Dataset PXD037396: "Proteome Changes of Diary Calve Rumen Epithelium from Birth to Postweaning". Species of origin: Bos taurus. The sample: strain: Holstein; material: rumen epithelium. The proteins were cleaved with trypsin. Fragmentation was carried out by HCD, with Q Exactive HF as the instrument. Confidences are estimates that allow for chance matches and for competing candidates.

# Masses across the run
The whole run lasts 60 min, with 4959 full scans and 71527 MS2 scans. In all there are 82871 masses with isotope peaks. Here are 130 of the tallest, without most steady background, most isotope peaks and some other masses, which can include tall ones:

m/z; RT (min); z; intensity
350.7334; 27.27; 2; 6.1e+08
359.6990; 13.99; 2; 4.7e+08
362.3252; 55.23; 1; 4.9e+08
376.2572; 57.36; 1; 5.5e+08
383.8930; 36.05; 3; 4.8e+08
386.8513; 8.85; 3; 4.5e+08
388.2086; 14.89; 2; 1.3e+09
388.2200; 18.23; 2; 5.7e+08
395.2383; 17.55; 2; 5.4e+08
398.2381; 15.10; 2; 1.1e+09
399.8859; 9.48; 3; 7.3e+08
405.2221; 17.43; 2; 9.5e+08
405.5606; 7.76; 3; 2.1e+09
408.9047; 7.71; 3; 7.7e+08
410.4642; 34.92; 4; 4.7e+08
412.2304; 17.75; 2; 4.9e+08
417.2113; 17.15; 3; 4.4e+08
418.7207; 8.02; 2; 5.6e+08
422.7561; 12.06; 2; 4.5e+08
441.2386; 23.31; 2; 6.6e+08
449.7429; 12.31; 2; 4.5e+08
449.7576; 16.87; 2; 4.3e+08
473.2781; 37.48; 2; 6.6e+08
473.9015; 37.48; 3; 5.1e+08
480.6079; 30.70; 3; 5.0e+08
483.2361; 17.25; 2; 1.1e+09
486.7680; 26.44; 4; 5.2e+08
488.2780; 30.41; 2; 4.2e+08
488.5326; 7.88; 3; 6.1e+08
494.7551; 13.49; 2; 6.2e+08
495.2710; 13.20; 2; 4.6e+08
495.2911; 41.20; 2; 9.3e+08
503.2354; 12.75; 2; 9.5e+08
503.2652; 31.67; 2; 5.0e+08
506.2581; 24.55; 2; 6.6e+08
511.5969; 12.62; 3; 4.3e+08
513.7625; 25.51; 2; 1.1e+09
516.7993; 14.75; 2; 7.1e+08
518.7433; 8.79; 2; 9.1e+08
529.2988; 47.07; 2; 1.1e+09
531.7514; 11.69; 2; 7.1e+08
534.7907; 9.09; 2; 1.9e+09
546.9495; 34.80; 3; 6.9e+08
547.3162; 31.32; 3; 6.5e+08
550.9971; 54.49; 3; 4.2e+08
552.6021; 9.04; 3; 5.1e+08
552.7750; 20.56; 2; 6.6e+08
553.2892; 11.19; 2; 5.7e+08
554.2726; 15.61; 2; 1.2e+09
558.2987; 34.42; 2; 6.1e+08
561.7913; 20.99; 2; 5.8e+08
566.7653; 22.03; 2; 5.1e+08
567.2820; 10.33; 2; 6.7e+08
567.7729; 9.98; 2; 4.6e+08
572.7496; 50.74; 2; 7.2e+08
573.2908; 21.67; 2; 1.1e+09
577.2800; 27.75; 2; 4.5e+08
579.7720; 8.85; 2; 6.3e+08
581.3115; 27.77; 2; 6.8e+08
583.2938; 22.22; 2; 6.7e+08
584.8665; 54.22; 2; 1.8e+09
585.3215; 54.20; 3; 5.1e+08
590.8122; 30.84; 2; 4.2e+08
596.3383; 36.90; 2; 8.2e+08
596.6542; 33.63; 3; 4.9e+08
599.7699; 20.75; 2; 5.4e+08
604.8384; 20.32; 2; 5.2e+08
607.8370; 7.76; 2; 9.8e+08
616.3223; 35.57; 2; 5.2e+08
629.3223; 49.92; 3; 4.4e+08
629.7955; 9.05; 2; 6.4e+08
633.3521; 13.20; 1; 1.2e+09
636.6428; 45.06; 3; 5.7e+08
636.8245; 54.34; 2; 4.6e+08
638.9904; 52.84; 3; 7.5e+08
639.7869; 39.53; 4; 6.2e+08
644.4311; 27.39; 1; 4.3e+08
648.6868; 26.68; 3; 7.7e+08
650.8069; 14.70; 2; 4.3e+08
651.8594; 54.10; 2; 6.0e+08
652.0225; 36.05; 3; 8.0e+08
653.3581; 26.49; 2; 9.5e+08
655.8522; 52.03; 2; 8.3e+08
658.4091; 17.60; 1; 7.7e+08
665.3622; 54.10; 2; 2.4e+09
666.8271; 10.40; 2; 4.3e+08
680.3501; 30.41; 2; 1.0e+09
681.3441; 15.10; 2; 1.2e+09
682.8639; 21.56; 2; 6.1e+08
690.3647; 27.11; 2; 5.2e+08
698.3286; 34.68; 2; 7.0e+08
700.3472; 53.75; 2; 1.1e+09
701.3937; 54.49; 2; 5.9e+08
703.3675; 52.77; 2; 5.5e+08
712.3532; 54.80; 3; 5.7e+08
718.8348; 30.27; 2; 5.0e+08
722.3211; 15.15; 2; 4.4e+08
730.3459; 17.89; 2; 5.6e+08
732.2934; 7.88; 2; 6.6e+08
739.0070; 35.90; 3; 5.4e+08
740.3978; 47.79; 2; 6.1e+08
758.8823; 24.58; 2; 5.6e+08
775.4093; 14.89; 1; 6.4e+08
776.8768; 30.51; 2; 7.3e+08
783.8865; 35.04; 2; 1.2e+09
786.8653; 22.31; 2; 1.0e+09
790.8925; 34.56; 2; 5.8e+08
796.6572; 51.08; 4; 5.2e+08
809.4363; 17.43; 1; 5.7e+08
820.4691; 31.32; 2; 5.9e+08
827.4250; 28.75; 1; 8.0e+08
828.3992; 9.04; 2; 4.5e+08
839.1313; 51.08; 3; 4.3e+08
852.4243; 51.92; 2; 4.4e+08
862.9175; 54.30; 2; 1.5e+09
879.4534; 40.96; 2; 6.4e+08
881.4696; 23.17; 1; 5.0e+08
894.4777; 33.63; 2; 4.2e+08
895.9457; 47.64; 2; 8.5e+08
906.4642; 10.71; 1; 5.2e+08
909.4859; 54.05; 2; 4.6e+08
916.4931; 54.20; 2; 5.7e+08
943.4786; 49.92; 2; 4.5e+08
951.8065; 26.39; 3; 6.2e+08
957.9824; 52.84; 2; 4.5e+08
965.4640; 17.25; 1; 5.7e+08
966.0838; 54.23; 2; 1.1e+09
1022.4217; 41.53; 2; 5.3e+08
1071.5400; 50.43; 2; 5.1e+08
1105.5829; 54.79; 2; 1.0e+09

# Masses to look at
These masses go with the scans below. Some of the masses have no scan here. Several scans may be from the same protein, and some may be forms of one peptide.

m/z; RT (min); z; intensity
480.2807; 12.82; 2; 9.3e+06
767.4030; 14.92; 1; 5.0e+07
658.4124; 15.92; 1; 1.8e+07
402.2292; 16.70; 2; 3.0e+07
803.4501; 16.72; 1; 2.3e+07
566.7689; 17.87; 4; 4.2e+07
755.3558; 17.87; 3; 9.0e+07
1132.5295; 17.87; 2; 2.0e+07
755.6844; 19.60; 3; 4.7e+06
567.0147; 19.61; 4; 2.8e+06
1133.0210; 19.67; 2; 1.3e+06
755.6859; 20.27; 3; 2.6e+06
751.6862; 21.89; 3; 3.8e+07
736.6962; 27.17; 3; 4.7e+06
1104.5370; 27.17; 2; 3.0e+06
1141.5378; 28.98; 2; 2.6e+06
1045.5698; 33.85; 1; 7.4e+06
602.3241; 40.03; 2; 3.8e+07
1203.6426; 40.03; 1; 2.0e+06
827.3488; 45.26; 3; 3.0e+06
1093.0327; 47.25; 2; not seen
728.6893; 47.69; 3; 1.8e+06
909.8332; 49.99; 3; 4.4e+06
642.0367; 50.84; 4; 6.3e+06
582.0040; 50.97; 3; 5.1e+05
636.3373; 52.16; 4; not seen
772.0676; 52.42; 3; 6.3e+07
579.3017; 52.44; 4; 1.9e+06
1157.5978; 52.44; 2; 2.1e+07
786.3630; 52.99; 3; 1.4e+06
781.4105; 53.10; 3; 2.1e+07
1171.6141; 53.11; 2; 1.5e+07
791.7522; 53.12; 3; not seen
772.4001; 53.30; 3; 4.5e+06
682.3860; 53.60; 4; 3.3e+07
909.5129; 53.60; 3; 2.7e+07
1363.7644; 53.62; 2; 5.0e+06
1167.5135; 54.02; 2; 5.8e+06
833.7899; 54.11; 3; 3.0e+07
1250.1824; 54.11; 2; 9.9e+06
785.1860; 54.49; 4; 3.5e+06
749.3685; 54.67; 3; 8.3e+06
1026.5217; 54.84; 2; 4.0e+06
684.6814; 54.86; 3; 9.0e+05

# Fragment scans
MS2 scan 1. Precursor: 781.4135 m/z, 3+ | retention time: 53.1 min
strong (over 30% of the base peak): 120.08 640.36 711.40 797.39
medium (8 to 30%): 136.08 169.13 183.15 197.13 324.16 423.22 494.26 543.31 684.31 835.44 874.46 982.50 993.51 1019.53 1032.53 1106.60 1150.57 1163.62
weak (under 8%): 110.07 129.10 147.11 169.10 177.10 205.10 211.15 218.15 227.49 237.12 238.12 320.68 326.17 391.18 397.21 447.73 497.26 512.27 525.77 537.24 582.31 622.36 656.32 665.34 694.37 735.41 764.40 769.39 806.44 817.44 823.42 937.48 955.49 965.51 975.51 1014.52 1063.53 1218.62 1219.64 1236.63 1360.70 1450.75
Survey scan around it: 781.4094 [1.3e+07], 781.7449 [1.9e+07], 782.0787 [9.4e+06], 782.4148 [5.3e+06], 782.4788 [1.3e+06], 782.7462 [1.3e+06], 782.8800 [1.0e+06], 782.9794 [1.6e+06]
Call: LNDGHFIPVLGFGTYAPPEVAK (confident)
Protein: a variant or close relative of NADP-dependent oxidoreductase domain-containing protein (LOC538060, A0ABI0NIP5)
Assignments: y1 +K = 147.11, y2 +A = 218.15, y5 +PEV = 543.31, y6 +P = 640.36, y6^2+ = 320.68, y7 +A = 711.40, y8 +Y = 874.46, y9 +T = 975.51, y10 +G = 1032.53, y12 +GF = 1236.63, b5 = 537.24, b6 +F = 684.31, b7 +I = 797.39, b8^2+ +P = 447.73, b9 +V = 993.51, b9^2+ = 497.26, b10 +L = 1106.60, b11 +G = 1163.62, b11^2+ = 582.31, y1-H2O = 129.10, y6-H2O = 622.36, y7-NH3 = 694.37, y10-H2O = 1014.52, y12-H2O = 1218.62, y15-H2O^2+ = 764.40, b14-H2O = 1450.75, a6 = 656.32, a7 = 769.39, int. AP = 169.10, int. PV-CO = 169.13, int. GF-CO = 177.10, int. PV = 197.13, int. GF = 205.10, int. PPE = 324.16, int. PEV = 326.17, int. PEVA = 397.21, int. PPEV = 423.22, int. PPEVA = 494.26, immonium H = 110.07, immonium F = 120.08, immonium Y = 136.08

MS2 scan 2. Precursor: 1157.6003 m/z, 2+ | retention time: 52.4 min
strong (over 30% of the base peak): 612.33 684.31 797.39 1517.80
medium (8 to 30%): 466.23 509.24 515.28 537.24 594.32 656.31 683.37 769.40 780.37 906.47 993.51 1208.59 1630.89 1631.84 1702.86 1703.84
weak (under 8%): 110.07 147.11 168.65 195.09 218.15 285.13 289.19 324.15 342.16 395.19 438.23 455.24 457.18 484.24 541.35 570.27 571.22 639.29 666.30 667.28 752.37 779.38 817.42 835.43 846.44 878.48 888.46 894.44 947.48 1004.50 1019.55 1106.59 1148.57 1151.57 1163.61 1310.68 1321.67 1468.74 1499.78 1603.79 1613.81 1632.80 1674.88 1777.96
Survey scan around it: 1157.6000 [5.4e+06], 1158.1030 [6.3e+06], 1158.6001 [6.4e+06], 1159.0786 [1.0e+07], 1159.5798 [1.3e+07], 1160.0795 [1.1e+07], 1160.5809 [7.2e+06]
Call: LNDGHFIPVLGFGTYAPPEAAK (confident)
Protein: NADP-dependent oxidoreductase domain-containing protein (LOC538060, A0ABI0NIP5)
Assignments: y1 +K = 147.11, y2 +A = 218.15, y3 +A = 289.19, y5 +PE = 515.28, y6 +P = 612.33, y7 +A = 683.37, y8 +Y = 846.44, y9 +T = 947.48, y10 +G = 1004.50, y11 +F = 1151.57, y12 +G = 1208.59, y13 +L = 1321.67, y15 +PV = 1517.80, y16 +I = 1630.89, y17 +F = 1777.96, b5 = 537.24, b6 +F = 684.31, b7 +I = 797.39, b8 +P = 894.44, b9 +V = 993.51, b10 +L = 1106.59, b11 +G = 1163.61, b12 +F = 1310.68, b14 +GT = 1468.74, b15 +Y = 1631.84, b16 +A = 1702.86, y6-H2O = 594.32, y15-H2O = 1499.78, b6-H2O = 666.30, b6-NH3 = 667.28, b7-H2O = 779.38, b7-NH3 = 780.37, b15-H2O = 1613.81, a5 = 509.24, a6 = 656.31, a7 = 769.40, precursor-H2O^2+ = 1148.57, int. GH = 195.09, int. HF = 285.13, int. PPE = 324.15, int. GHF = 342.16, int. APPE = 395.19, int. GHFI = 455.24, int. DGHF = 457.18, int. PPEAA = 466.23, immonium H = 110.07

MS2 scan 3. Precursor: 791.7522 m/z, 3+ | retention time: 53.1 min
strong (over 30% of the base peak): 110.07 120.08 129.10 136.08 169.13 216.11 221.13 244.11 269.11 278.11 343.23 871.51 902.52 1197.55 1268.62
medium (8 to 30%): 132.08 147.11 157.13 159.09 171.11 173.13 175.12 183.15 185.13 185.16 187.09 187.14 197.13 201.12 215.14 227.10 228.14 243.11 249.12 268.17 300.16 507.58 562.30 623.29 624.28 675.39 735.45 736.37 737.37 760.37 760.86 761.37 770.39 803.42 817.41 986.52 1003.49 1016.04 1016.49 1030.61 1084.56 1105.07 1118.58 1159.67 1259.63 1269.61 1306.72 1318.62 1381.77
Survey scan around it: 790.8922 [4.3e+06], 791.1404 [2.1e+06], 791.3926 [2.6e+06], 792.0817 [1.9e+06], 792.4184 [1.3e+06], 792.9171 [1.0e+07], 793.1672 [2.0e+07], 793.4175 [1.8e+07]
Call: GWVNQNHPVLLEDPVLC[+57.0215]AIAK (probable)
Protein: a variant or close relative of NADP-dependent oxidoreductase domain-containing protein (LOC538060, A0ABI0NIP5)
Assignments: y1 +K = 147.11, y5 = 562.30, y6 +L = 675.39, y8 +PV = 871.51, y9 +D = 986.52, y18^2+ = 1016.04, b2 +GW = 244.11, y1-H2O = 129.10, y2-NH3 = 201.12, b20-H2O^2+ = 1105.07, a2 = 216.11, immonium H = 110.07, immonium W = 159.09

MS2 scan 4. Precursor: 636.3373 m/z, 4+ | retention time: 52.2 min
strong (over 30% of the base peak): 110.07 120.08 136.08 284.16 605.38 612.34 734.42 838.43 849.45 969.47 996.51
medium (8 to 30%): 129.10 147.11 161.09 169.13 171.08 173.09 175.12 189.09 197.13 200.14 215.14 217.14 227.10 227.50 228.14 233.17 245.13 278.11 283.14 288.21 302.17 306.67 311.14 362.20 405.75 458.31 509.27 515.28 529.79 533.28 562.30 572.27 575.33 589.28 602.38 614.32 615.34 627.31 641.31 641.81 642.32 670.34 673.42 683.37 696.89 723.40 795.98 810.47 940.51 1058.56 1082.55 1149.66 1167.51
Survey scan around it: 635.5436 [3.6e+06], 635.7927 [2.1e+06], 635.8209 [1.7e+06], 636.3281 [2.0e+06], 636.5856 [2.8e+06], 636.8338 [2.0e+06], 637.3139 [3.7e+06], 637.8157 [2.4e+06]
Call: INEDIGHGDLSELPELHALTAGLK (probable)
Assignments: y1 +K = 147.11, y6 = 602.38, y7 +A = 673.42, y8 +H = 810.47, y8^2+ = 405.75, y11 +PEL = 1149.66, y11^2+ = 575.33, b2 +IN = 228.14, b6 = 642.32, y1-H2O = 129.10, a2 = 200.14, immonium H = 110.07

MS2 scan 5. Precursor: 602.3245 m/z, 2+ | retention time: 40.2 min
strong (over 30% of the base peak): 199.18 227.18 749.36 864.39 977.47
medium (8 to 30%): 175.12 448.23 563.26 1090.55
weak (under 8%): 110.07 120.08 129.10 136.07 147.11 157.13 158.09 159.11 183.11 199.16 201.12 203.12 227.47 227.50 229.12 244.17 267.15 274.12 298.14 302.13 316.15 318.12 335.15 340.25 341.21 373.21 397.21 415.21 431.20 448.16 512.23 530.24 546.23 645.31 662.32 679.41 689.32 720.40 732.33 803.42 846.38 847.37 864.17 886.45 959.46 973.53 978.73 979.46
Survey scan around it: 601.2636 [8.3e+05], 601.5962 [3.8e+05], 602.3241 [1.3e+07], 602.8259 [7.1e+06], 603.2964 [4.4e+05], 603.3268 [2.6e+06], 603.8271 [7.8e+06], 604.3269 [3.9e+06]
Call: IILDSVDLC[+57.0215]R (confident)
Protein: a variant or close relative of NADP-dependent oxidoreductase domain-containing protein (LOC538060, A0ABI0NIP5)
Assignments: y1 +R = 175.12, y2 +C[+57.0215] = 335.15, y3 +L = 448.23, y4 +D = 563.26, y5 +V = 662.32, y6 +S = 749.36, y7 +D = 864.39, y8 +L = 977.47, y9 +I = 1090.55, b2 +II = 227.18, b3 +L = 340.25, y1-NH3 = 158.09, y2-NH3 = 318.12, y3-NH3 = 431.20, y4-NH3 = 546.23, y6-NH3 = 732.33, y7-H2O = 846.38, y7-NH3 = 847.37, y8-H2O = 959.46, a2 = 199.18, int. LD-CO = 201.12, int. LD = 229.12, int. LC[+57.0215] = 274.12, int. LDS-H2O = 298.14, int. DSV = 302.13, int. LDS = 316.15, int. LDSV = 415.21

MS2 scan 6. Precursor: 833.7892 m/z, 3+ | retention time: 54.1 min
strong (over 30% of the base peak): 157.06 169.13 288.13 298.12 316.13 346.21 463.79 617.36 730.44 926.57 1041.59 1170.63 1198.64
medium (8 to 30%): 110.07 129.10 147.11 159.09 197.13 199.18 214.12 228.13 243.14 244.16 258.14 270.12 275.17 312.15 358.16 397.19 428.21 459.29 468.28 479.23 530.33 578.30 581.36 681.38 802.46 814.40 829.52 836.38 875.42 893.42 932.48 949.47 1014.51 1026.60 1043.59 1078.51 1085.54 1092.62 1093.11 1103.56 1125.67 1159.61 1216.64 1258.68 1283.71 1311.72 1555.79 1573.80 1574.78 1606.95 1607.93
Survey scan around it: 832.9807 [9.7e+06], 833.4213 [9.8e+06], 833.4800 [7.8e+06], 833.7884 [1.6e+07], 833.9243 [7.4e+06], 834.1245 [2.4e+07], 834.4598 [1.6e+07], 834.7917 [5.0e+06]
Call: EWVNLNHPILLEDPVLSAIAQK (confident)
Protein: NADP-dependent oxidoreductase domain-containing protein (LOC538060, A0ABI0NIP5)
Assignments: y1 +K = 147.11, y2 +Q = 275.17, y3 +A = 346.21, y4 +I = 459.29, y5 +A = 530.33, y6 +S = 617.36, y7 +L = 730.44, y8 +V = 829.52, y9 +P = 926.57, y9^2+ = 463.79, y10 +D = 1041.59, y11 +E = 1170.63, y12 +L = 1283.71, y15 +PIL = 1606.95, y20^2+ = 1092.62, b2 +EW = 316.13, b7 = 893.42, b9 +PI = 1103.56, b10 +L = 1216.64, b13 +LED = 1573.80, y1-H2O = 129.10, y2-NH3 = 258.14, b2-H2O = 298.12, b3-H2O = 397.19, b7-H2O = 875.42, b9-H2O = 1085.54, b10-H2O = 1198.64, b11-H2O = 1311.72, b13-H2O = 1555.79, a2 = 288.13, int. PV-CO = 169.13, int. PV = 197.13, int. VN = 214.12, int. NL = 228.13, int. LE = 243.14, int. DPV = 312.15, int. LED = 358.16, int. PVLSA = 468.28, int. NLNH = 479.23, int. PVLSAI = 581.36, int. PILLED = 681.38, immonium H = 110.07, immonium W = 159.09

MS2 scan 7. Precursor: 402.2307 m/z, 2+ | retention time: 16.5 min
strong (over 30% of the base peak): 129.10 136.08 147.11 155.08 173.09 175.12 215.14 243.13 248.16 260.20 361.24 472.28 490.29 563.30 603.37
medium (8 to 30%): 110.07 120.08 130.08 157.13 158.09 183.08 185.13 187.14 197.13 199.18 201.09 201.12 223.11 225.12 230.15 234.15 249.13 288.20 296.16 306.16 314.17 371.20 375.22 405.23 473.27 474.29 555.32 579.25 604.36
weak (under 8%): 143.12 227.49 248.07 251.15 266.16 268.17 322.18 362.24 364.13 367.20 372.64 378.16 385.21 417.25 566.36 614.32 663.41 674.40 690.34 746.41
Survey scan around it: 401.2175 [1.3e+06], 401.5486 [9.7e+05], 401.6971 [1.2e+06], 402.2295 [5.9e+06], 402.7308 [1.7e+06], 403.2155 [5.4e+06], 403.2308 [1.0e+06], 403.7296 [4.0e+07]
Call: EALEITK (confident)
Protein: NADP-dependent oxidoreductase domain-containing protein (LOC538060, A0ABI0NIP5)
Assignments: y1 +K = 147.11, y2 +T = 248.16, y3 +I = 361.24, y4 +E = 490.29, y5 +L = 603.37, b2 +EA = 201.09, b3 +L = 314.17, y1-H2O = 129.10, y1-NH3 = 130.08, y2-H2O = 230.15, y4-H2O = 472.28, b2-H2O = 183.08, b3-H2O = 296.16, a2 = 173.09, int. AL = 185.13, int. IT-CO = 187.14, int. IT-H2O = 197.13, int. IT = 215.14, int. LE-H2O = 225.12, int. LE = 243.13

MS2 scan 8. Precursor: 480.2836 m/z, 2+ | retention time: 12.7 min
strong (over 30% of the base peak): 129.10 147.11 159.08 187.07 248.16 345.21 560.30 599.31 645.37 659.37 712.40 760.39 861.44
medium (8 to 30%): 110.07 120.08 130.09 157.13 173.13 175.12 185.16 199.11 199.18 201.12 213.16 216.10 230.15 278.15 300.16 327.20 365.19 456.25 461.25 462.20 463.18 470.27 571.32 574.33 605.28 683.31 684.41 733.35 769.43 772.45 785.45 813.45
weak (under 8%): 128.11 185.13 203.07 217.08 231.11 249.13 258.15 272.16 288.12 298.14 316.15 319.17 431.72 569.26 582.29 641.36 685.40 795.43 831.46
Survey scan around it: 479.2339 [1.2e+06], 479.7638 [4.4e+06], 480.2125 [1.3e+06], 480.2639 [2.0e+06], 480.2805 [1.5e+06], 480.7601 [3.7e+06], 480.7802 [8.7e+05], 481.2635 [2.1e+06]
Relative to scan 7, the neutral mass is about 156.11 Da heavier. Shared peaks include scan 7's y1 and y2. Moved by the same mass: scan 7's b3 to 470.27 (b4 here).
Call: REALEITK (probable)
Protein: NADP-dependent oxidoreductase domain-containing protein (LOC538060, A0ABI0NIP5)
Assignments: y1 +K = 147.11, y2 +T = 248.16, b4 = 470.27, b5 +E = 599.31, b5^2+ = 300.16, b6 +I = 712.40, b7 +T = 813.45, y1-H2O = 129.10, y1-NH3 = 130.09, y2-H2O = 230.15, y7-H2O = 785.45, b5-NH3 = 582.29, b7-H2O = 795.43, a5 = 571.32
Looks chimeric with: VTDALNATR (2+), giving y1 = 175.12, b2 = 201.12, b3 = 316.15, y4 = 461.25, y5 = 574.33, y6 = 645.37, y7 = 760.39, y8 = 861.44

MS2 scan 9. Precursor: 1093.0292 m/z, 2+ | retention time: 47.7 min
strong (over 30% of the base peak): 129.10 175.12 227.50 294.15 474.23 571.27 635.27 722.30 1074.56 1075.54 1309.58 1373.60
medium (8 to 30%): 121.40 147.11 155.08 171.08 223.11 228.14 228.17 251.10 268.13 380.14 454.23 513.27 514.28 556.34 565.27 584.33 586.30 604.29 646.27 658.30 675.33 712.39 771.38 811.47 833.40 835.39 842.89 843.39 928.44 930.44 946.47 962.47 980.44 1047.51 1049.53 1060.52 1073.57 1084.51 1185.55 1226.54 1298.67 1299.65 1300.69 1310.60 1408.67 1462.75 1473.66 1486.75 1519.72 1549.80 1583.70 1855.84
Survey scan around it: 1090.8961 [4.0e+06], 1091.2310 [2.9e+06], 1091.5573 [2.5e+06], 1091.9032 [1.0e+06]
Call: VKENIQVFDFELSPEDM[+15.9949]K at M+1 (confident)
Protein: NADP-dependent oxidoreductase domain-containing protein (LOC538060, A0ABI0NIP5)
Assignments: y1 +K = 147.11, y2 +M[+15.9949] = 294.15, y5 +PED = 635.27, y6 +S = 722.30, y7 +L = 835.39, y10 +DFE = 1226.54, y11 +F = 1373.60, b2 +VK = 228.17, b6 = 712.39, b7 +V = 811.47, b9 +FD = 1073.57, b11^2+ +FE = 675.33, b12 +L = 1462.75, b13 +S = 1549.80, y1-H2O = 129.10, y6-CH4SO = 658.30, y9-CH4SO = 1047.51, y12-CH4SO = 1408.67, y13-NH3 = 1583.70, b4-NH3 = 454.23, b9 M+1 = 1074.56

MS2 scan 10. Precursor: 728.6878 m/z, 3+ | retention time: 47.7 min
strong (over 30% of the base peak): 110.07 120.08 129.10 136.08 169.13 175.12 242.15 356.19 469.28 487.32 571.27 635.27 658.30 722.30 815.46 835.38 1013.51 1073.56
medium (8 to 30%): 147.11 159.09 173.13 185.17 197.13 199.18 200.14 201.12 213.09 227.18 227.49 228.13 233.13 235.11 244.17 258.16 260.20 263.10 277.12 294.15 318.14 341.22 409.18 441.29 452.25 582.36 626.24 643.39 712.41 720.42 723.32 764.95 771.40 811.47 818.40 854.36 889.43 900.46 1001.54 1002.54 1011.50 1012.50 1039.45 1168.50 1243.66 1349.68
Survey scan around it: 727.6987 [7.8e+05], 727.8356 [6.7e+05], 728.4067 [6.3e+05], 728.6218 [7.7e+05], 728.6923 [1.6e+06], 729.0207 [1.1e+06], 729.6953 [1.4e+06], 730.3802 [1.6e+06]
Call: VKENIQVFDFELSPEDM[+15.9949]K (confident)
Protein: NADP-dependent oxidoreductase domain-containing protein (LOC538060, A0ABI0NIP5)
Assignments: y1 +K = 147.11, y2 +M[+15.9949] = 294.15, y3 +D = 409.18, y5 +PE = 635.27, y5^2+ = 318.14, y6 +S = 722.30, y7 +L = 835.38, b6 = 712.41, b7 +V = 811.47, b9 +FD = 1073.56, b11 +FE = 1349.68, y1-H2O = 129.10, y2-NH3 = 277.12, y5-CH4SO = 571.27, y6-CH4SO = 658.30, int. IQV = 341.22, int. NIQ = 356.19, immonium F = 120.08

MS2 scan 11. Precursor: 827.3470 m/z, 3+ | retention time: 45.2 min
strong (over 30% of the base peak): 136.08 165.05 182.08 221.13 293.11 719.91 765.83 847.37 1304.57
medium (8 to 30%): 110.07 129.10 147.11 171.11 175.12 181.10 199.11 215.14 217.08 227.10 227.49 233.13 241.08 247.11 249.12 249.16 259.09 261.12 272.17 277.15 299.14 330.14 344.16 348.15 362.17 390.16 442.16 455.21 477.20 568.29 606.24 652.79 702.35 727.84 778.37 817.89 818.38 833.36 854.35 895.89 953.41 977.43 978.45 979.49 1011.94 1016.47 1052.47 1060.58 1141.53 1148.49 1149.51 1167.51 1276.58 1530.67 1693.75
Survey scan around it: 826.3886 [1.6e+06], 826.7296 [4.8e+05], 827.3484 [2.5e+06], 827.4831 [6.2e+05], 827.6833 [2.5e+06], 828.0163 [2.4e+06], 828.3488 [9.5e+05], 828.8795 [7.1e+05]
Call: YYDFQHVVDHPEYPYSEEY (confident)
Protein: a variant or close relative of NADP-dependent oxidoreductase domain-containing protein (LOC538060, A0ABI0NIP5)
Assignments: y1 +Y = 182.08, b3 +YYD = 442.16, b6 +FQH = 854.35, b7 +V = 953.41, b8 +V = 1052.47, b9 +D = 1167.51, b10 +H = 1304.57, b10^2+ = 652.79, b12 +PE = 1530.67, b12^2+ = 765.83, b13 +Y = 1693.75, b13^2+ = 847.37, b14^2+ +P = 895.89, b15^2+ +Y = 977.43, y2-H2O = 293.11, b9-H2O = 1149.51, b16-H2O^2+ = 1011.94, a2 = 299.14, int. PE-CO = 199.11, int. SE = 217.08, int. PE = 227.10, int. YP-CO = 233.13, int. EE-H2O = 241.08, int. EE = 259.09, int. YP = 261.12, int. PYS-H2O = 330.14, int. PYS = 348.15, int. PYSE = 477.20, int. PYSEE = 606.24, immonium H = 110.07, immonium Y = 136.08

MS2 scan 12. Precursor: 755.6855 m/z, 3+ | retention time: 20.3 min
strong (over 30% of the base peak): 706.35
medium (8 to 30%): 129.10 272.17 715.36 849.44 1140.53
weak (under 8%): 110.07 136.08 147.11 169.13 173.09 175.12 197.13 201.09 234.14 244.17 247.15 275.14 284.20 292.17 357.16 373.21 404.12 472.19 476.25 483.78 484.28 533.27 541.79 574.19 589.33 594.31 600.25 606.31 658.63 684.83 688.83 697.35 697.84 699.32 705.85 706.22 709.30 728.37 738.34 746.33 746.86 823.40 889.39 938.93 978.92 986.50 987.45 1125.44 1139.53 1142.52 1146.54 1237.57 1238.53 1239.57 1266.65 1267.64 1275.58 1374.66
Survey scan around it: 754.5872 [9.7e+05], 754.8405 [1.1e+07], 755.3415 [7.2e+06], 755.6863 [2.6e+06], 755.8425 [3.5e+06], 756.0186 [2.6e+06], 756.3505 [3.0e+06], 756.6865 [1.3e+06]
Call: YKPVC[+57.0215]N[+0.9840]QVEC[+57.0215]HPYLNQSK (likely); alternatively YKPVC[+57.0215]NQ[+0.9840]VEC[+57.0215]HPYLNQSK (unlikely)
Protein: NADP-dependent oxidoreductase domain-containing protein (LOC538060, A0ABI0NIP5)
Assignments, assuming the first: y1 +K = 147.11, y2 +S = 234.14, y4 +NQ = 476.25, y5 +L = 589.33, y7 +PY = 849.44, y8 +H = 986.50, y9 +C[+57.0215] = 1146.54, y10 +E = 1275.58, y11 +V = 1374.66, y14^2+ +C[+57.0215]N[+0.9840]Q = 889.39, y15^2+ +V = 938.93, y16^2+ +P = 987.45, y16^3+ = 658.63, b2 +YK = 292.17, y1-H2O = 129.10, y3-NH3^2+ = 173.09, b2-NH3 = 275.14, immonium H = 110.07, immonium Y = 136.08

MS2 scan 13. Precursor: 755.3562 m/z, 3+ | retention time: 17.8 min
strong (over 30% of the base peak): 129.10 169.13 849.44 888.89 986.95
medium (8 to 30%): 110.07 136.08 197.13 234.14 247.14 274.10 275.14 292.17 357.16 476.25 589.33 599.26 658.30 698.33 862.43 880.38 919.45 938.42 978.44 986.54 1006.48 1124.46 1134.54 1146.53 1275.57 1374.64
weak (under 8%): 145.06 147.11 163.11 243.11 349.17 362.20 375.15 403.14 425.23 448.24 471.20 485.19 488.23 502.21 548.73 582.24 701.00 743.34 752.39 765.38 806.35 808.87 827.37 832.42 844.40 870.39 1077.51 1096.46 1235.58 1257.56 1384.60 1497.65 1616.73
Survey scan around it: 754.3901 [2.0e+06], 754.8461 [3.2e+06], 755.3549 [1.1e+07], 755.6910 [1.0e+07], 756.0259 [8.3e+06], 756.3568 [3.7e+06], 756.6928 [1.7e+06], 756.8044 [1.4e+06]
Call: YKPVC[+57.0215]NQVEC[+57.0215]HPYLNQSK (confident)
Protein: NADP-dependent oxidoreductase domain-containing protein (LOC538060, A0ABI0NIP5)
Assignments: y1 +K = 147.11, y2 +S = 234.14, y3 +Q = 362.20, y4 +N = 476.25, y5 +L = 589.33, y6 +Y = 752.39, y7 +P = 849.44, y7^2+ = 425.23, y9 +C[+57.0215]H = 1146.53, y10 +E = 1275.57, y11 +V = 1374.64, y13 +NQ = 1616.73, y13^2+ = 808.87, y14^2+ +C[+57.0215] = 888.89, y15^2+ +V = 938.42, y16^2+ +P = 986.95, y16^3+ = 658.30, y17^3+ +K = 701.00, b2 +YK = 292.17, y1-H2O = 129.10, y7-NH3 = 832.42, y10-H2O = 1257.56, y12-NH3^2+ = 743.34, y14-NH3^2+ = 880.38, y16-NH3^2+ = 978.44, b2-NH3 = 275.14, int. PV-CO = 169.13, int. PV = 197.13, int. NQ = 243.11, int. PVC[+57.0215] = 357.16, int. C[+57.0215]NQ = 403.14, int. PVC[+57.0215]N = 471.20, int. VC[+57.0215]NQ = 502.21, int. PVC[+57.0215]NQ = 599.26, int. PVC[+57.0215]NQV = 698.33, immonium H = 110.07, immonium Y = 136.08

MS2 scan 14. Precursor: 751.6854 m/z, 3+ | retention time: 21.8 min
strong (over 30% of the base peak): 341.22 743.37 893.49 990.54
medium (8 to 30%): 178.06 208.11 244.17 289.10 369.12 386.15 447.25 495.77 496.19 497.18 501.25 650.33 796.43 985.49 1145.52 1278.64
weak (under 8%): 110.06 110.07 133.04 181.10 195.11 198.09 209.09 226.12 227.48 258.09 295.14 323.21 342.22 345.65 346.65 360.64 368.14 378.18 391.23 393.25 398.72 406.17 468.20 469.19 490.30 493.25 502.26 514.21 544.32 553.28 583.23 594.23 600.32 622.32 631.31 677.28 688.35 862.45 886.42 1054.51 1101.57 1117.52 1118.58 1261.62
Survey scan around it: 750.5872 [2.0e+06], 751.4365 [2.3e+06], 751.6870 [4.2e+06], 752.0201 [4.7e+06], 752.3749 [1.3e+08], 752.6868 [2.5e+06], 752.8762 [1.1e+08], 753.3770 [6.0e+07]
Call: HVDC[+57.0215]AHVYQNEEQVGQAIR (possible)
Protein: NADP-dependent oxidoreductase domain-containing protein (LOC538060, A0ABI0NIP5), if the peptide is right
Assignments: y5 = 544.32, b5 = 583.23, b6^2+ +H = 360.64, b11^2+ = 677.28, y3-NH3 = 342.22, immonium H = 110.07, immonium C(cam) = 133.04
Looks chimeric with: QPC[+57.0215]QPPPVVC[+57.0215]PPK (2+), giving b2 = 226.12, y2 = 244.17, y3 = 341.22, b3 = 386.15, y4 = 501.25, b4 = 514.21, y5 = 600.32, y7 = 796.43, y8 = 893.49, y9 = 990.54, y11 = 1278.64

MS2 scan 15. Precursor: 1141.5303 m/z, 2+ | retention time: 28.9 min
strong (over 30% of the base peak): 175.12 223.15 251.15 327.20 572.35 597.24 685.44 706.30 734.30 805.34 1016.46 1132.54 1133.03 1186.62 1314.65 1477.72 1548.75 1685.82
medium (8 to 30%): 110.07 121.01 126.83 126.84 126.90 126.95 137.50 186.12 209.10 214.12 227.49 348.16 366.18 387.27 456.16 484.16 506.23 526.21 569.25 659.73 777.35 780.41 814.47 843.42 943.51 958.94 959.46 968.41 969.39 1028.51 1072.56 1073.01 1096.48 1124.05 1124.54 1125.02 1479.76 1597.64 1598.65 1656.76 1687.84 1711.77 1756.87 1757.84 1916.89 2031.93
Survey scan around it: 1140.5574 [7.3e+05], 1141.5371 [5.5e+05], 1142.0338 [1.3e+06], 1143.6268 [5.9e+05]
Call: HIDC[+57.0215]AHAYQNEEEIGQVIR (confident)
Protein: a variant or close relative of NADP-dependent oxidoreductase domain-containing protein (LOC538060, A0ABI0NIP5)
Assignments: y1 +R = 175.12, y3 +VI = 387.27, y5 +GQ = 572.35, y6 +I = 685.44, y7 +E = 814.47, y8 +E = 943.51, y9 +E = 1072.56, y10 +N = 1186.62, y11 +Q = 1314.65, y12 +Y = 1477.72, y13 +A = 1548.75, y14 +H = 1685.82, y14^2+ = 843.42, y15 +A = 1756.87, y16 +C[+57.0215] = 1916.89, y16^2+ = 958.94, y17 +D = 2031.93, y17^2+ = 1016.46, y18^2+ +I = 1073.01, b2 +HI = 251.15, b3 +D = 366.18, b4 +C[+57.0215] = 526.21, b5 +A = 597.24, b6 +H = 734.30, b7 +A = 805.34, b8 +Y = 968.41, b9 +Q = 1096.48, b13 = 1597.64, b3-H2O = 348.16, a2 = 223.15, a5 = 569.25, a6 = 706.30, a7 = 777.35, precursor-H2O^2+ = 1132.54, precursor-NH3^2+ = 1133.03, int. AH = 209.10, int. DC[+57.0215]AH = 484.16, immonium H = 110.07, b13 M+1 = 1598.65

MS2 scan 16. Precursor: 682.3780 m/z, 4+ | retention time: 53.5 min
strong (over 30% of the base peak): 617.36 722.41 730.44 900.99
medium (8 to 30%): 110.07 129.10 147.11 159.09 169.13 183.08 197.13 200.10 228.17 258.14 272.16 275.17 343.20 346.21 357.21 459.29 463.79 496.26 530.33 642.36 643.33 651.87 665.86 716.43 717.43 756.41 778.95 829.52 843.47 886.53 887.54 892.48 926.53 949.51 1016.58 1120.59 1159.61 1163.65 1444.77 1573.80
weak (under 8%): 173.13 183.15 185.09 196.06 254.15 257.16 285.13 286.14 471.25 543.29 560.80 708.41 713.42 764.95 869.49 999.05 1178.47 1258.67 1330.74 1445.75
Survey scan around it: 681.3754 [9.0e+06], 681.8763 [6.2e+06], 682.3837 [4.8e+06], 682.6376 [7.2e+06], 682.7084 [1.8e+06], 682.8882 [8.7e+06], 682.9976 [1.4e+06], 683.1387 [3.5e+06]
Against scan 6, this peptide measures about 227.14 Da heavier. Shared peaks include scan 6's y2, y3, y4, y5, y6, y7, y8 and y9^2+. Shifted by that mass: that scan's b7 to 1120.59 (b9 here).
Call: VKEWVNLNHPILLEDPVLSAIAQK (probable)
Protein: NADP-dependent oxidoreductase domain-containing protein (LOC538060, A0ABI0NIP5)
Assignments: y1 +K = 147.11, y2 +Q = 275.17, y3 +A = 346.21, y4 +I = 459.29, y5 +A = 530.33, y6 +S = 617.36, y7 +L = 730.44, y8 +V = 829.52, y9^2+ +P = 463.79, b2 +VK = 228.17, b3 +E = 357.21, b4 +W = 543.29, b5 +V = 642.36, b6 +N = 756.41, b7 +L = 869.49, b9 +NH = 1120.59, b9^2+ = 560.80, b11 +PI = 1330.74, b11^2+ = 665.86, b12^2+ +L = 722.41, b13^2+ +L = 778.95, b14^2+ +E = 843.47, b15^2+ +D = 900.99, b16^2+ +P = 949.51, b17^2+ +V = 999.05, y1-H2O = 129.10, y2-NH3 = 258.14, y7-NH3 = 713.42, b15-NH3^2+ = 892.48, int. PV-CO = 169.13, int. PV = 197.13, int. AQ = 200.10, int. LSA-H2O = 254.15, int. LSA = 272.16, int. SAIA = 343.20, int. LLED = 471.25, immonium H = 110.07, immonium W = 159.09

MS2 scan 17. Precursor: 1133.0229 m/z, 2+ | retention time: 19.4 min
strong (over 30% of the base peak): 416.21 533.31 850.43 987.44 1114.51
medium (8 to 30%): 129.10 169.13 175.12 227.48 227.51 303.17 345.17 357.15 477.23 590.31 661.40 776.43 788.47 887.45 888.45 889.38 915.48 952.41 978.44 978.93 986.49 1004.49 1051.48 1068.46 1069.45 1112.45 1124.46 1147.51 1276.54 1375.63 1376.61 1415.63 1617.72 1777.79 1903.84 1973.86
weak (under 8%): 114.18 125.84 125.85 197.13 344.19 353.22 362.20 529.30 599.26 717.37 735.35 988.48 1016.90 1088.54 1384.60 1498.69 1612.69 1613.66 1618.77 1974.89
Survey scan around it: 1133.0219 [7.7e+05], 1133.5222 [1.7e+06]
Against scan 13, the neutral mass is about 0.98 Da heavier. Shared peaks include that scan's y3. Moved by the same mass: scan 13's y4 to 477.23, y5 to 590.31, y7 to 850.43, y9 to 1147.51, y10 to 1276.54.
Call: YKPVC[+57.0215]NQVEC[+57.0215]HPYLN[+0.9840]QSK (confident)
Protein: NADP-dependent oxidoreductase domain-containing protein (LOC538060, A0ABI0NIP5)
Assignments: y3 +QSK = 362.20, y4 +N[+0.9840] = 477.23, y5 +L = 590.31, y7 +PY = 850.43, y9 +C[+57.0215]H = 1147.51, y10 +E = 1276.54, y11 +V = 1375.63, y13 +NQ = 1617.72, y14^2+ +C[+57.0215] = 889.38, y16 +PV = 1973.86, y16^2+ = 987.44, y17^2+ +K = 1051.48, b11 = 1415.63, b15 = 1903.84, b15^2+ = 952.41, y1-H2O = 129.10, y3-H2O = 344.19, y3-NH3 = 345.17, y6-H2O = 735.35, y16-H2O^2+ = 978.44, y16-NH3^2+ = 978.93, int. PV-CO = 169.13, int. PV = 197.13, int. PVC[+57.0215] = 357.15

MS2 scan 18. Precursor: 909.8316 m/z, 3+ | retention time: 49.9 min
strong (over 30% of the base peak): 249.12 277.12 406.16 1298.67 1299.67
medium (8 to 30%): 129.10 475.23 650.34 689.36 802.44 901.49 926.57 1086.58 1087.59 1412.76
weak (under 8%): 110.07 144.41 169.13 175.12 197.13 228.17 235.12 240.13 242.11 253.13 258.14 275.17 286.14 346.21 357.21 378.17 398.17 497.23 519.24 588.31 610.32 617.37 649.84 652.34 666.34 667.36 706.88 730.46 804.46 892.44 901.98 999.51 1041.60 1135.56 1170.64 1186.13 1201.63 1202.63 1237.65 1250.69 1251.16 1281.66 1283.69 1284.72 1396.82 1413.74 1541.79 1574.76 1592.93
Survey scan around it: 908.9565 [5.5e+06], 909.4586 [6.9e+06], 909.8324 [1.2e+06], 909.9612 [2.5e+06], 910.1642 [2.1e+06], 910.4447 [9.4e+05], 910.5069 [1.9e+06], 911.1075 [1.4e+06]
Call: VKEWVNQNHPVLLEDPVLSAIAQK (probable)
Protein: a variant or close relative of NADP-dependent oxidoreductase domain-containing protein (LOC538060, A0ABI0NIP5)
Assignments: y2 +QK = 275.17, y3 +A = 346.21, y6 +SAI = 617.37, y7 +L = 730.46, y9 +PV = 926.57, y10 +D = 1041.60, y11 +E = 1170.64, y13 +LL = 1396.82, y15 +PV = 1592.93, y21^2+ = 1186.13, y22^2+ +E = 1250.69, b2 +VK = 228.17, b3 +E = 357.21, b9 = 1135.56, b11^2+ +PV = 666.34, b17^2+ = 999.51, y1-H2O = 129.10, y2-NH3 = 258.14, b15-H2O^2+ = 892.44, immonium H = 110.07

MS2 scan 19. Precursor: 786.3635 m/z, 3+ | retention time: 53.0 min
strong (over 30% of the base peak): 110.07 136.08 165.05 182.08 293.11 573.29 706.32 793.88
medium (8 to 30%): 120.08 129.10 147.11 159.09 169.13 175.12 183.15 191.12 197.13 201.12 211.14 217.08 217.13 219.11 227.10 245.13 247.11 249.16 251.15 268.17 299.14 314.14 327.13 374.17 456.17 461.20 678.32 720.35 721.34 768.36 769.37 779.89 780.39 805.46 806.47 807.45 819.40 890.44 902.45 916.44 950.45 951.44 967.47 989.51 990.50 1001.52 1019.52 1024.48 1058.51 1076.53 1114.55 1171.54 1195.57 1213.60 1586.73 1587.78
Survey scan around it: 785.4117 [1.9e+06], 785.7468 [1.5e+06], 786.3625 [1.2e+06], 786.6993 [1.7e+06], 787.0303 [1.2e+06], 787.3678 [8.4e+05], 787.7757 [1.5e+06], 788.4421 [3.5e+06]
Call: YYELHLAVSHPEFPFSEEY (confident)
Protein: a variant or close relative of NADP-dependent oxidoreductase domain-containing protein (LOC538060, A0ABI0NIP5)
Assignments: y1 +Y = 182.08, y16^2+ = 951.44, b2 +YY = 327.13, b3 +E = 456.17, b5 +LH = 706.32, b6 +L = 819.40, b7 +A = 890.44, b8 +V = 989.51, b9 +S = 1076.53, b10 +H = 1213.60, b12^2+ +PE = 720.35, b13^2+ +F = 793.88, y2-H2O = 293.11, b10-H2O = 1195.57, b16-H2O^2+ = 950.45, a2 = 299.14, int. SE = 217.08, int. FP-CO = 217.13, int. PE = 227.10, int. FP = 245.13, int. LH = 251.15, int. PEF = 374.17, int. PFSE = 461.20, immonium H = 110.07, immonium F = 120.08, immonium Y = 136.08

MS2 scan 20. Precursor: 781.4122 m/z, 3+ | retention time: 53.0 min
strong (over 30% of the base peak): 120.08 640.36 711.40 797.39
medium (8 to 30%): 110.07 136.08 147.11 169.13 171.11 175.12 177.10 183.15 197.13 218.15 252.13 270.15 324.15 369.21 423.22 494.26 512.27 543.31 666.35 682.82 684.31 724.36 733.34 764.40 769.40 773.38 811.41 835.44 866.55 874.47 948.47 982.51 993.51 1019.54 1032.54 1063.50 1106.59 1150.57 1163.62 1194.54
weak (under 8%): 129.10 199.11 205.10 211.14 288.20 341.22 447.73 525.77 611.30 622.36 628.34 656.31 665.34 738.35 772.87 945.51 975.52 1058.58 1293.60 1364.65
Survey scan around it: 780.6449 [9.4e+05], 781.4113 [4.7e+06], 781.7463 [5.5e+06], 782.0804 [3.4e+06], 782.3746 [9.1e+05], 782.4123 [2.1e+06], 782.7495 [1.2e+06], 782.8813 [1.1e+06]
Same precursor as scan 1 and at about the same time. Shared peaks include that scan's y1, y2, y5, y6, y7, y8, y9 and y10.
Call: LNDGHFIPVLGFGTYAPPEVAK (confident)
Protein: a variant or close relative of NADP-dependent oxidoreductase domain-containing protein (LOC538060, A0ABI0NIP5)
Assignments: y1 +K = 147.11, y2 +A = 218.15, y5 +PEV = 543.31, y6 +P = 640.36, y7 +A = 711.40, y8 +Y = 874.47, y9 +T = 975.52, y10 +G = 1032.54, b6 = 684.31, b7 +I = 797.39, b8^2+ +P = 447.73, b9 +V = 993.51, b10 +L = 1106.59, b11 +G = 1163.62, y1-H2O = 129.10, y6-H2O = 622.36, y13-H2O^2+ = 666.35, y15-H2O^2+ = 764.40, a7 = 769.40, int. PV-CO = 169.13, int. LG = 171.11, int. GF-CO = 177.10, int. IP-CO = 183.15, int. PV = 197.13, int. GF = 205.10, int. IP = 211.14, int. PPE = 324.15, int. PPEV = 423.22, int. PPEVA = 494.26, immonium H = 110.07, immonium F = 120.08, immonium Y = 136.08

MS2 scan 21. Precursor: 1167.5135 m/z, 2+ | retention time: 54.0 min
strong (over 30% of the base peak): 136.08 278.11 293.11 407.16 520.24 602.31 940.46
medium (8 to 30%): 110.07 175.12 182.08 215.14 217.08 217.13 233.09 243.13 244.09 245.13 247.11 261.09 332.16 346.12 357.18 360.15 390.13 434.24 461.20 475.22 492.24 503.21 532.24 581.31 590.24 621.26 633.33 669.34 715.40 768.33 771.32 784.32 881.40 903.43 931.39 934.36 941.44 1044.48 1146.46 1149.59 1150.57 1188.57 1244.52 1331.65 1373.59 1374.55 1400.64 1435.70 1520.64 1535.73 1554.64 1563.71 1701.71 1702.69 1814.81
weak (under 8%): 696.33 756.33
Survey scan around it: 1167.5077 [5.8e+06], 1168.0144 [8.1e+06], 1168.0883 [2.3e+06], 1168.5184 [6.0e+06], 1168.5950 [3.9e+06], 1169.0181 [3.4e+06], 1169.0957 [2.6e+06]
Call: YNEILFGVDHPDYPFSEEY (confident)
Protein: a variant or close relative of NADP-dependent oxidoreductase domain-containing protein (LOC538060, A0ABI0NIP5)
Assignments: y1 +Y = 182.08, y6 = 771.32, y9 +PDY = 1146.46, y13 = 1554.64, y14 +F = 1701.71, b2 +YN = 278.11, b3 +E = 407.16, b4 +I = 520.24, b5 +L = 633.33, b10 = 1188.57, b12 +PD = 1400.64, b13 +Y = 1563.71, y2-H2O = 293.11, b2-NH3 = 261.09, b3-NH3 = 390.13, b4-NH3 = 503.21, a4 = 492.24, int. EI-CO = 215.14, int. SE = 217.08, int. PF-CO = 217.13, int. EI = 243.13, int. NE = 244.09, int. PF = 245.13, int. PFS = 332.16, int. SEE = 346.12, int. NEI = 357.18, int. PFSE = 461.20, int. PFSEE = 590.24, immonium H = 110.07, immonium Y = 136.08

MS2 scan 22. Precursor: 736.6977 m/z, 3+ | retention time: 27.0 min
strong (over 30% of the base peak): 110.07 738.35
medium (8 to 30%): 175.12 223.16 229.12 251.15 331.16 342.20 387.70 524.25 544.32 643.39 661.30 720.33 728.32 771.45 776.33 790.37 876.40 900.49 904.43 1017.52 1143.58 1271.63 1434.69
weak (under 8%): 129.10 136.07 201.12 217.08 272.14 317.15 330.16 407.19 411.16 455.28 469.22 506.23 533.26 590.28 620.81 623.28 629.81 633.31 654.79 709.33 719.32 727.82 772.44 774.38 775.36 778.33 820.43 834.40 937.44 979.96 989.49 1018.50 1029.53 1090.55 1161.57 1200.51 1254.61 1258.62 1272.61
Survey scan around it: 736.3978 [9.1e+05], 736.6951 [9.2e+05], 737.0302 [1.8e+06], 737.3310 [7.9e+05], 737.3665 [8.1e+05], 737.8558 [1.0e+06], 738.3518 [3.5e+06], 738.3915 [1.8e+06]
Call: HIDSAHLYQNEEQVGQAIR (confident)
Protein: a variant or close relative of NADP-dependent oxidoreductase domain-containing protein (LOC538060, A0ABI0NIP5)
Assignments: y1 +R = 175.12, y5 = 544.32, y6 +V = 643.39, y7 +Q = 771.45, y8 +E = 900.49, y9 +E = 1029.53, y10 +N = 1143.58, y11 +Q = 1271.63, y12 +Y = 1434.69, b2 +HI = 251.15, b5 +DSA = 524.25, b6 +H = 661.30, b6^2+ = 331.16, b7 +L = 774.38, b7^2+ = 387.70, b8 +Y = 937.44, b8^2+ = 469.22, b9^2+ +Q = 533.26, b10^2+ +N = 590.28, b11^2+ +E = 654.79, b12^2+ +E = 719.32, y11-NH3 = 1254.61, y12-NH3^2+ = 709.33, y14-NH3^2+ = 834.40, b5-H2O = 506.23, a2 = 223.16, a6 = 633.31, int. ID-CO = 201.12, int. ID = 229.12, int. DSAH = 411.16, immonium H = 110.07, immonium Y = 136.07

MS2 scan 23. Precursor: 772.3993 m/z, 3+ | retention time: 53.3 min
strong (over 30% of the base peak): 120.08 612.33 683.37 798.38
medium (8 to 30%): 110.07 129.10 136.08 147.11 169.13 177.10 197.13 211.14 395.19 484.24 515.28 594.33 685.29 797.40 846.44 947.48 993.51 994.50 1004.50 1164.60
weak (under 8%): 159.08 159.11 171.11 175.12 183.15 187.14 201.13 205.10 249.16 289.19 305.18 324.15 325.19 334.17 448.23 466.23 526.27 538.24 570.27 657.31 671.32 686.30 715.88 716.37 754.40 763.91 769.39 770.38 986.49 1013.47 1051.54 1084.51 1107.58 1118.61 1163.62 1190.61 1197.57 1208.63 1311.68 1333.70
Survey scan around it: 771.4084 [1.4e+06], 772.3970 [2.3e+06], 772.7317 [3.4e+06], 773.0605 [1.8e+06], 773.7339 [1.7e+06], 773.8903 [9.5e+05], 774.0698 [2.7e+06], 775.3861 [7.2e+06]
Against scan 2, this peptide measures about 0.99 Da heavier. Shared peaks include that scan's y1, y3, y5, y6, y7, y8, y9 and y10. Moved by the same mass: scan 2's b6 to 685.29, b7 to 798.38, b9 to 994.50, b10 to 1107.58, b11 to 1164.60.
Call: LN[+0.9840]DGHFIPVLGFGTYAPPEAAK (probable)
Protein: NADP-dependent oxidoreductase domain-containing protein (LOC538060, A0ABI0NIP5)
Assignments: y1 +K = 147.11, y3 +AA = 289.19, y5 +PE = 515.28, y6 +P = 612.33, y7 +A = 683.37, y8 +Y = 846.44, y9 +T = 947.48, y10 +G = 1004.50, b6 = 685.29, b7 +I = 798.38, b8^2+ +P = 448.23, b9 +V = 994.50, b10 +L = 1107.58, b11 +G = 1164.60, b12 +F = 1311.68, y1-H2O = 129.10, y6-H2O = 594.33, y10-H2O = 986.49, a2 = 201.13, a7 = 770.38, int. GT = 159.08, int. PV-CO = 169.13, int. LG = 171.11, int. GF-CO = 177.10, int. IP-CO = 183.15, int. PV = 197.13, int. GF = 205.10, int. IP = 211.14, int. PPE = 324.15, int. APPE = 395.19, int. PPEAA = 466.23, immonium H = 110.07, immonium F = 120.08, immonium Y = 136.08

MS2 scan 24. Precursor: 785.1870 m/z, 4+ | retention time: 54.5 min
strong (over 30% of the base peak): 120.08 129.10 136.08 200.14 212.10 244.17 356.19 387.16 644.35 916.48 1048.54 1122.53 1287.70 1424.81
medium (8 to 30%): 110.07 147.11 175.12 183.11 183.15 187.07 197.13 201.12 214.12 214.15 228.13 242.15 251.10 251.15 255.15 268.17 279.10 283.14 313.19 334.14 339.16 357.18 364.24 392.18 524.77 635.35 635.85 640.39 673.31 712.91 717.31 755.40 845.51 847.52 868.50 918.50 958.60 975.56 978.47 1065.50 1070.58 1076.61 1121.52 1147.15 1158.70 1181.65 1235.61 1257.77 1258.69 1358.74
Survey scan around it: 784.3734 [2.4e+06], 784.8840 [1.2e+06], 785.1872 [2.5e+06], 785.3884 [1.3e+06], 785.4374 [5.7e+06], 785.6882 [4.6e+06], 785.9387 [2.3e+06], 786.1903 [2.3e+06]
Call: NLQLDYVDLYIIHIPVALKPGEELFPK (possible)
Protein: NADP-dependent oxidoreductase domain-containing protein (LOC538060, A0ABI0NIP5), if the peptide is right
Assignments: y1 +K = 147.11, y2 +P = 244.17, y8 = 916.48, y13 = 1424.81, y13^2+ = 712.91, b2 +NL = 228.13, b3 +Q = 356.19, y1-H2O = 129.10, b3-NH3 = 339.16, a2 = 200.14, int. PVA = 268.17, int. QLD = 357.18, int. IIH = 364.24, int. LDY = 392.18, int. PGEELF = 673.31, immonium H = 110.07, immonium F = 120.08, immonium Y = 136.08

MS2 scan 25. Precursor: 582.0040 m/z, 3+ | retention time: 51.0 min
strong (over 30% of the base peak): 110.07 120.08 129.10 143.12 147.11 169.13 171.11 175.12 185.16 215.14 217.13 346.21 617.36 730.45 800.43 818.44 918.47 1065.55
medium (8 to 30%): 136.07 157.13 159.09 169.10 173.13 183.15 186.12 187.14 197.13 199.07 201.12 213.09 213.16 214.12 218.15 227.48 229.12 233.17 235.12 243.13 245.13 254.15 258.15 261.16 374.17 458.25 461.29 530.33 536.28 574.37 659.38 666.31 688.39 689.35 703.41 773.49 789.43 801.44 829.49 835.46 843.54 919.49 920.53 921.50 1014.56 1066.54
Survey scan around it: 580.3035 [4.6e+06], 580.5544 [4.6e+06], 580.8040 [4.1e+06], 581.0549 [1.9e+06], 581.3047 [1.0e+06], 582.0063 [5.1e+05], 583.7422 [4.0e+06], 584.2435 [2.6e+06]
Compared with scan 6, the neutral mass is about 755.36 Da lighter. The peaks in common include scan 6's y1, y3, y5, y6 and y7. Moved by the same mass: scan 6's b10 to 461.29 (b4 here), b13 to 818.44 (b7 here).
Call: HPILLEDPVLSAIAQK (confident)
Protein: NADP-dependent oxidoreductase domain-containing protein (LOC538060, A0ABI0NIP5)
Assignments: y1 +K = 147.11, y3 +AQ = 346.21, y5 +AI = 530.33, y6 +S = 617.36, y7 +L = 730.45, b2 +HP = 235.12, b4 +IL = 461.29, b5 +L = 574.37, b6 +E = 703.41, b7 +D = 818.44, b8^2+ +P = 458.25, b9 +V = 1014.56, y1-H2O = 129.10, y2-NH3 = 258.15, b7-H2O = 800.43, immonium H = 110.07

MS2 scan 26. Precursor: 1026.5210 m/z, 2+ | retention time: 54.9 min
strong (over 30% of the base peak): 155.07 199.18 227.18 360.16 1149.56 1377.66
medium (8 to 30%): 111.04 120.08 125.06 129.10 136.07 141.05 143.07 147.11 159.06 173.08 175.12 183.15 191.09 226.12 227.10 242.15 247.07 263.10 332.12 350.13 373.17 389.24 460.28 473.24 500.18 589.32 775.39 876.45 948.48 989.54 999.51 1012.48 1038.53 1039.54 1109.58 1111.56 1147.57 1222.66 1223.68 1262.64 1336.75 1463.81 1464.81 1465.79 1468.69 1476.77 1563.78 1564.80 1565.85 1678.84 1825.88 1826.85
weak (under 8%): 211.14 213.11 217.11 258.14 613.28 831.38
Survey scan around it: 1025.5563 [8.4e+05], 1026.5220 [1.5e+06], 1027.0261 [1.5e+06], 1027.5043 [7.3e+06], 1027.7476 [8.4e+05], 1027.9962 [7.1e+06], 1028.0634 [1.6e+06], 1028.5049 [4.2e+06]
Call: LIFDSVDLC[+57.0215]LTWEALEK (confident)
Protein: NADP-dependent oxidoreductase domain-containing protein (LOC538060, A0ABI0NIP5)
Assignments: y1 +K = 147.11, y3 +LE = 389.24, y4 +A = 460.28, y5 +E = 589.32, y6 +W = 775.39, y7 +T = 876.45, y8 +L = 989.54, y9 +C[+57.0215] = 1149.56, y10 +L = 1262.64, y11 +D = 1377.66, y12 +V = 1476.77, y13 +S = 1563.78, y15 +FD = 1825.88, b2 +LI = 227.18, y1-H2O = 129.10, y2-H2O = 258.14, y14-NH3^2+ = 831.38, a2 = 199.18, int. FDS-H2O = 332.12, int. FDS = 350.13, immonium F = 120.08

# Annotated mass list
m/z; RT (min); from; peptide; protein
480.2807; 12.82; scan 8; REALEITK; NADP-dependent oxidoreductase domain-containing protein (A0ABI0NIP5)
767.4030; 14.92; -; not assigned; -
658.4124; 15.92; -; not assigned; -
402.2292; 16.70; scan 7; EALEITK; NADP-dependent oxidoreductase domain-containing protein (A0ABI0NIP5)
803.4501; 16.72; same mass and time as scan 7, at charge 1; EALEITK; NADP-dependent oxidoreductase domain-containing protein (A0ABI0NIP5)
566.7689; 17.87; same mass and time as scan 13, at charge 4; YKPVC[+57.0215]NQVEC[+57.0215]HPYLNQSK; NADP-dependent oxidoreductase domain-containing protein (A0ABI0NIP5)
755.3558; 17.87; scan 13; YKPVC[+57.0215]NQVEC[+57.0215]HPYLNQSK; NADP-dependent oxidoreductase domain-containing protein (A0ABI0NIP5)
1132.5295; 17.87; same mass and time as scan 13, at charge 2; YKPVC[+57.0215]NQVEC[+57.0215]HPYLNQSK; NADP-dependent oxidoreductase domain-containing protein (A0ABI0NIP5)
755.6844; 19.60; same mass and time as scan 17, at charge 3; YKPVC[+57.0215]NQVEC[+57.0215]HPYLN[+0.9840]QSK; NADP-dependent oxidoreductase domain-containing protein (A0ABI0NIP5)
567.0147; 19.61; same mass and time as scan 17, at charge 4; YKPVC[+57.0215]NQVEC[+57.0215]HPYLN[+0.9840]QSK; NADP-dependent oxidoreductase domain-containing protein (A0ABI0NIP5)
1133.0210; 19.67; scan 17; YKPVC[+57.0215]NQVEC[+57.0215]HPYLN[+0.9840]QSK; NADP-dependent oxidoreductase domain-containing protein (A0ABI0NIP5)
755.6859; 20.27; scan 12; YKPVC[+57.0215]N[+0.9840]QVEC[+57.0215]HPYLNQSK (site uncertain); NADP-dependent oxidoreductase domain-containing protein (A0ABI0NIP5)
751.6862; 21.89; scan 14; HVDC[+57.0215]AHVYQNEEQVGQAIR (uncertain); NADP-dependent oxidoreductase domain-containing protein (A0ABI0NIP5), if the peptide is right
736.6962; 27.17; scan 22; HIDSAHLYQNEEQVGQAIR; a variant or close relative of NADP-dependent oxidoreductase domain-containing protein (A0ABI0NIP5)
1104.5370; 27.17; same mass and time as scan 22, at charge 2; HIDSAHLYQNEEQVGQAIR; a variant or close relative of NADP-dependent oxidoreductase domain-containing protein (A0ABI0NIP5)
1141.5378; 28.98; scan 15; HIDC[+57.0215]AHAYQNEEEIGQVIR; a variant or close relative of NADP-dependent oxidoreductase domain-containing protein (A0ABI0NIP5)
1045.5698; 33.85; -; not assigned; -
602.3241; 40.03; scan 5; IILDSVDLC[+57.0215]R; a variant or close relative of NADP-dependent oxidoreductase domain-containing protein (A0ABI0NIP5)
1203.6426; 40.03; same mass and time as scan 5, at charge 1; IILDSVDLC[+57.0215]R; a variant or close relative of NADP-dependent oxidoreductase domain-containing protein (A0ABI0NIP5)
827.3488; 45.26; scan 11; YYDFQHVVDHPEYPYSEEY; a variant or close relative of NADP-dependent oxidoreductase domain-containing protein (A0ABI0NIP5)
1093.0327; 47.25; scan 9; VKENIQVFDFELSPEDM[+15.9949]K at M+1; NADP-dependent oxidoreductase domain-containing protein (A0ABI0NIP5)
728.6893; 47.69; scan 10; VKENIQVFDFELSPEDM[+15.9949]K; NADP-dependent oxidoreductase domain-containing protein (A0ABI0NIP5)
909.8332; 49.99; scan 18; VKEWVNQNHPVLLEDPVLSAIAQK; a variant or close relative of NADP-dependent oxidoreductase domain-containing protein (A0ABI0NIP5)
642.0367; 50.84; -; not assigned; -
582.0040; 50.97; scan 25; HPILLEDPVLSAIAQK; NADP-dependent oxidoreductase domain-containing protein (A0ABI0NIP5)
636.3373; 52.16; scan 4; INEDIGHGDLSELPELHALTAGLK; -
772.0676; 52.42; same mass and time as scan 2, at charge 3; LNDGHFIPVLGFGTYAPPEAAK; NADP-dependent oxidoreductase domain-containing protein (A0ABI0NIP5)
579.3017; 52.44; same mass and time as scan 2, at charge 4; LNDGHFIPVLGFGTYAPPEAAK; NADP-dependent oxidoreductase domain-containing protein (A0ABI0NIP5)
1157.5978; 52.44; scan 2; LNDGHFIPVLGFGTYAPPEAAK; NADP-dependent oxidoreductase domain-containing protein (A0ABI0NIP5)
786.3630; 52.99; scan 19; YYELHLAVSHPEFPFSEEY; a variant or close relative of NADP-dependent oxidoreductase domain-containing protein (A0ABI0NIP5)
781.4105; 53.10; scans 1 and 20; LNDGHFIPVLGFGTYAPPEVAK; a variant or close relative of NADP-dependent oxidoreductase domain-containing protein (A0ABI0NIP5)
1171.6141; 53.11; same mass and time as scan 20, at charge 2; LNDGHFIPVLGFGTYAPPEVAK; a variant or close relative of NADP-dependent oxidoreductase domain-containing protein (A0ABI0NIP5)
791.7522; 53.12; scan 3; GWVNQNHPVLLEDPVLC[+57.0215]AIAK; a variant or close relative of NADP-dependent oxidoreductase domain-containing protein (A0ABI0NIP5)
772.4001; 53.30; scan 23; LN[+0.9840]DGHFIPVLGFGTYAPPEAAK; NADP-dependent oxidoreductase domain-containing protein (A0ABI0NIP5)
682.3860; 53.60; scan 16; VKEWVNLNHPILLEDPVLSAIAQK; NADP-dependent oxidoreductase domain-containing protein (A0ABI0NIP5)
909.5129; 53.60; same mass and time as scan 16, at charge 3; VKEWVNLNHPILLEDPVLSAIAQK; NADP-dependent oxidoreductase domain-containing protein (A0ABI0NIP5)
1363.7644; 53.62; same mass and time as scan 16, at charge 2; VKEWVNLNHPILLEDPVLSAIAQK; NADP-dependent oxidoreductase domain-containing protein (A0ABI0NIP5)
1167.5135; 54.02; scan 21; YNEILFGVDHPDYPFSEEY; a variant or close relative of NADP-dependent oxidoreductase domain-containing protein (A0ABI0NIP5)
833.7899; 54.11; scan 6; EWVNLNHPILLEDPVLSAIAQK; NADP-dependent oxidoreductase domain-containing protein (A0ABI0NIP5)
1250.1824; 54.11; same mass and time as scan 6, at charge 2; EWVNLNHPILLEDPVLSAIAQK; NADP-dependent oxidoreductase domain-containing protein (A0ABI0NIP5)
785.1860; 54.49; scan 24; NLQLDYVDLYIIHIPVALKPGEELFPK (uncertain); NADP-dependent oxidoreductase domain-containing protein (A0ABI0NIP5), if the peptide is right
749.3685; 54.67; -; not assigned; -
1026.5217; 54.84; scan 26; LIFDSVDLC[+57.0215]LTWEALEK; NADP-dependent oxidoreductase domain-containing protein (A0ABI0NIP5)
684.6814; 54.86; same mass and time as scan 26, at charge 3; LIFDSVDLC[+57.0215]LTWEALEK; NADP-dependent oxidoreductase domain-containing protein (A0ABI0NIP5)

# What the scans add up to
- Scans 1, 2, 3, 5, 6, 7, 8, 9, 10, 11, 12, 13, 15, 16, 17, 18, 19, 20, 21, 22, 23, 25 and 26: 18 peptides of NADP-dependent oxidoreductase domain-containing protein (LOC538060, A0ABI0NIP5) or of its close relatives. Scans 14 and 24 may belong here too.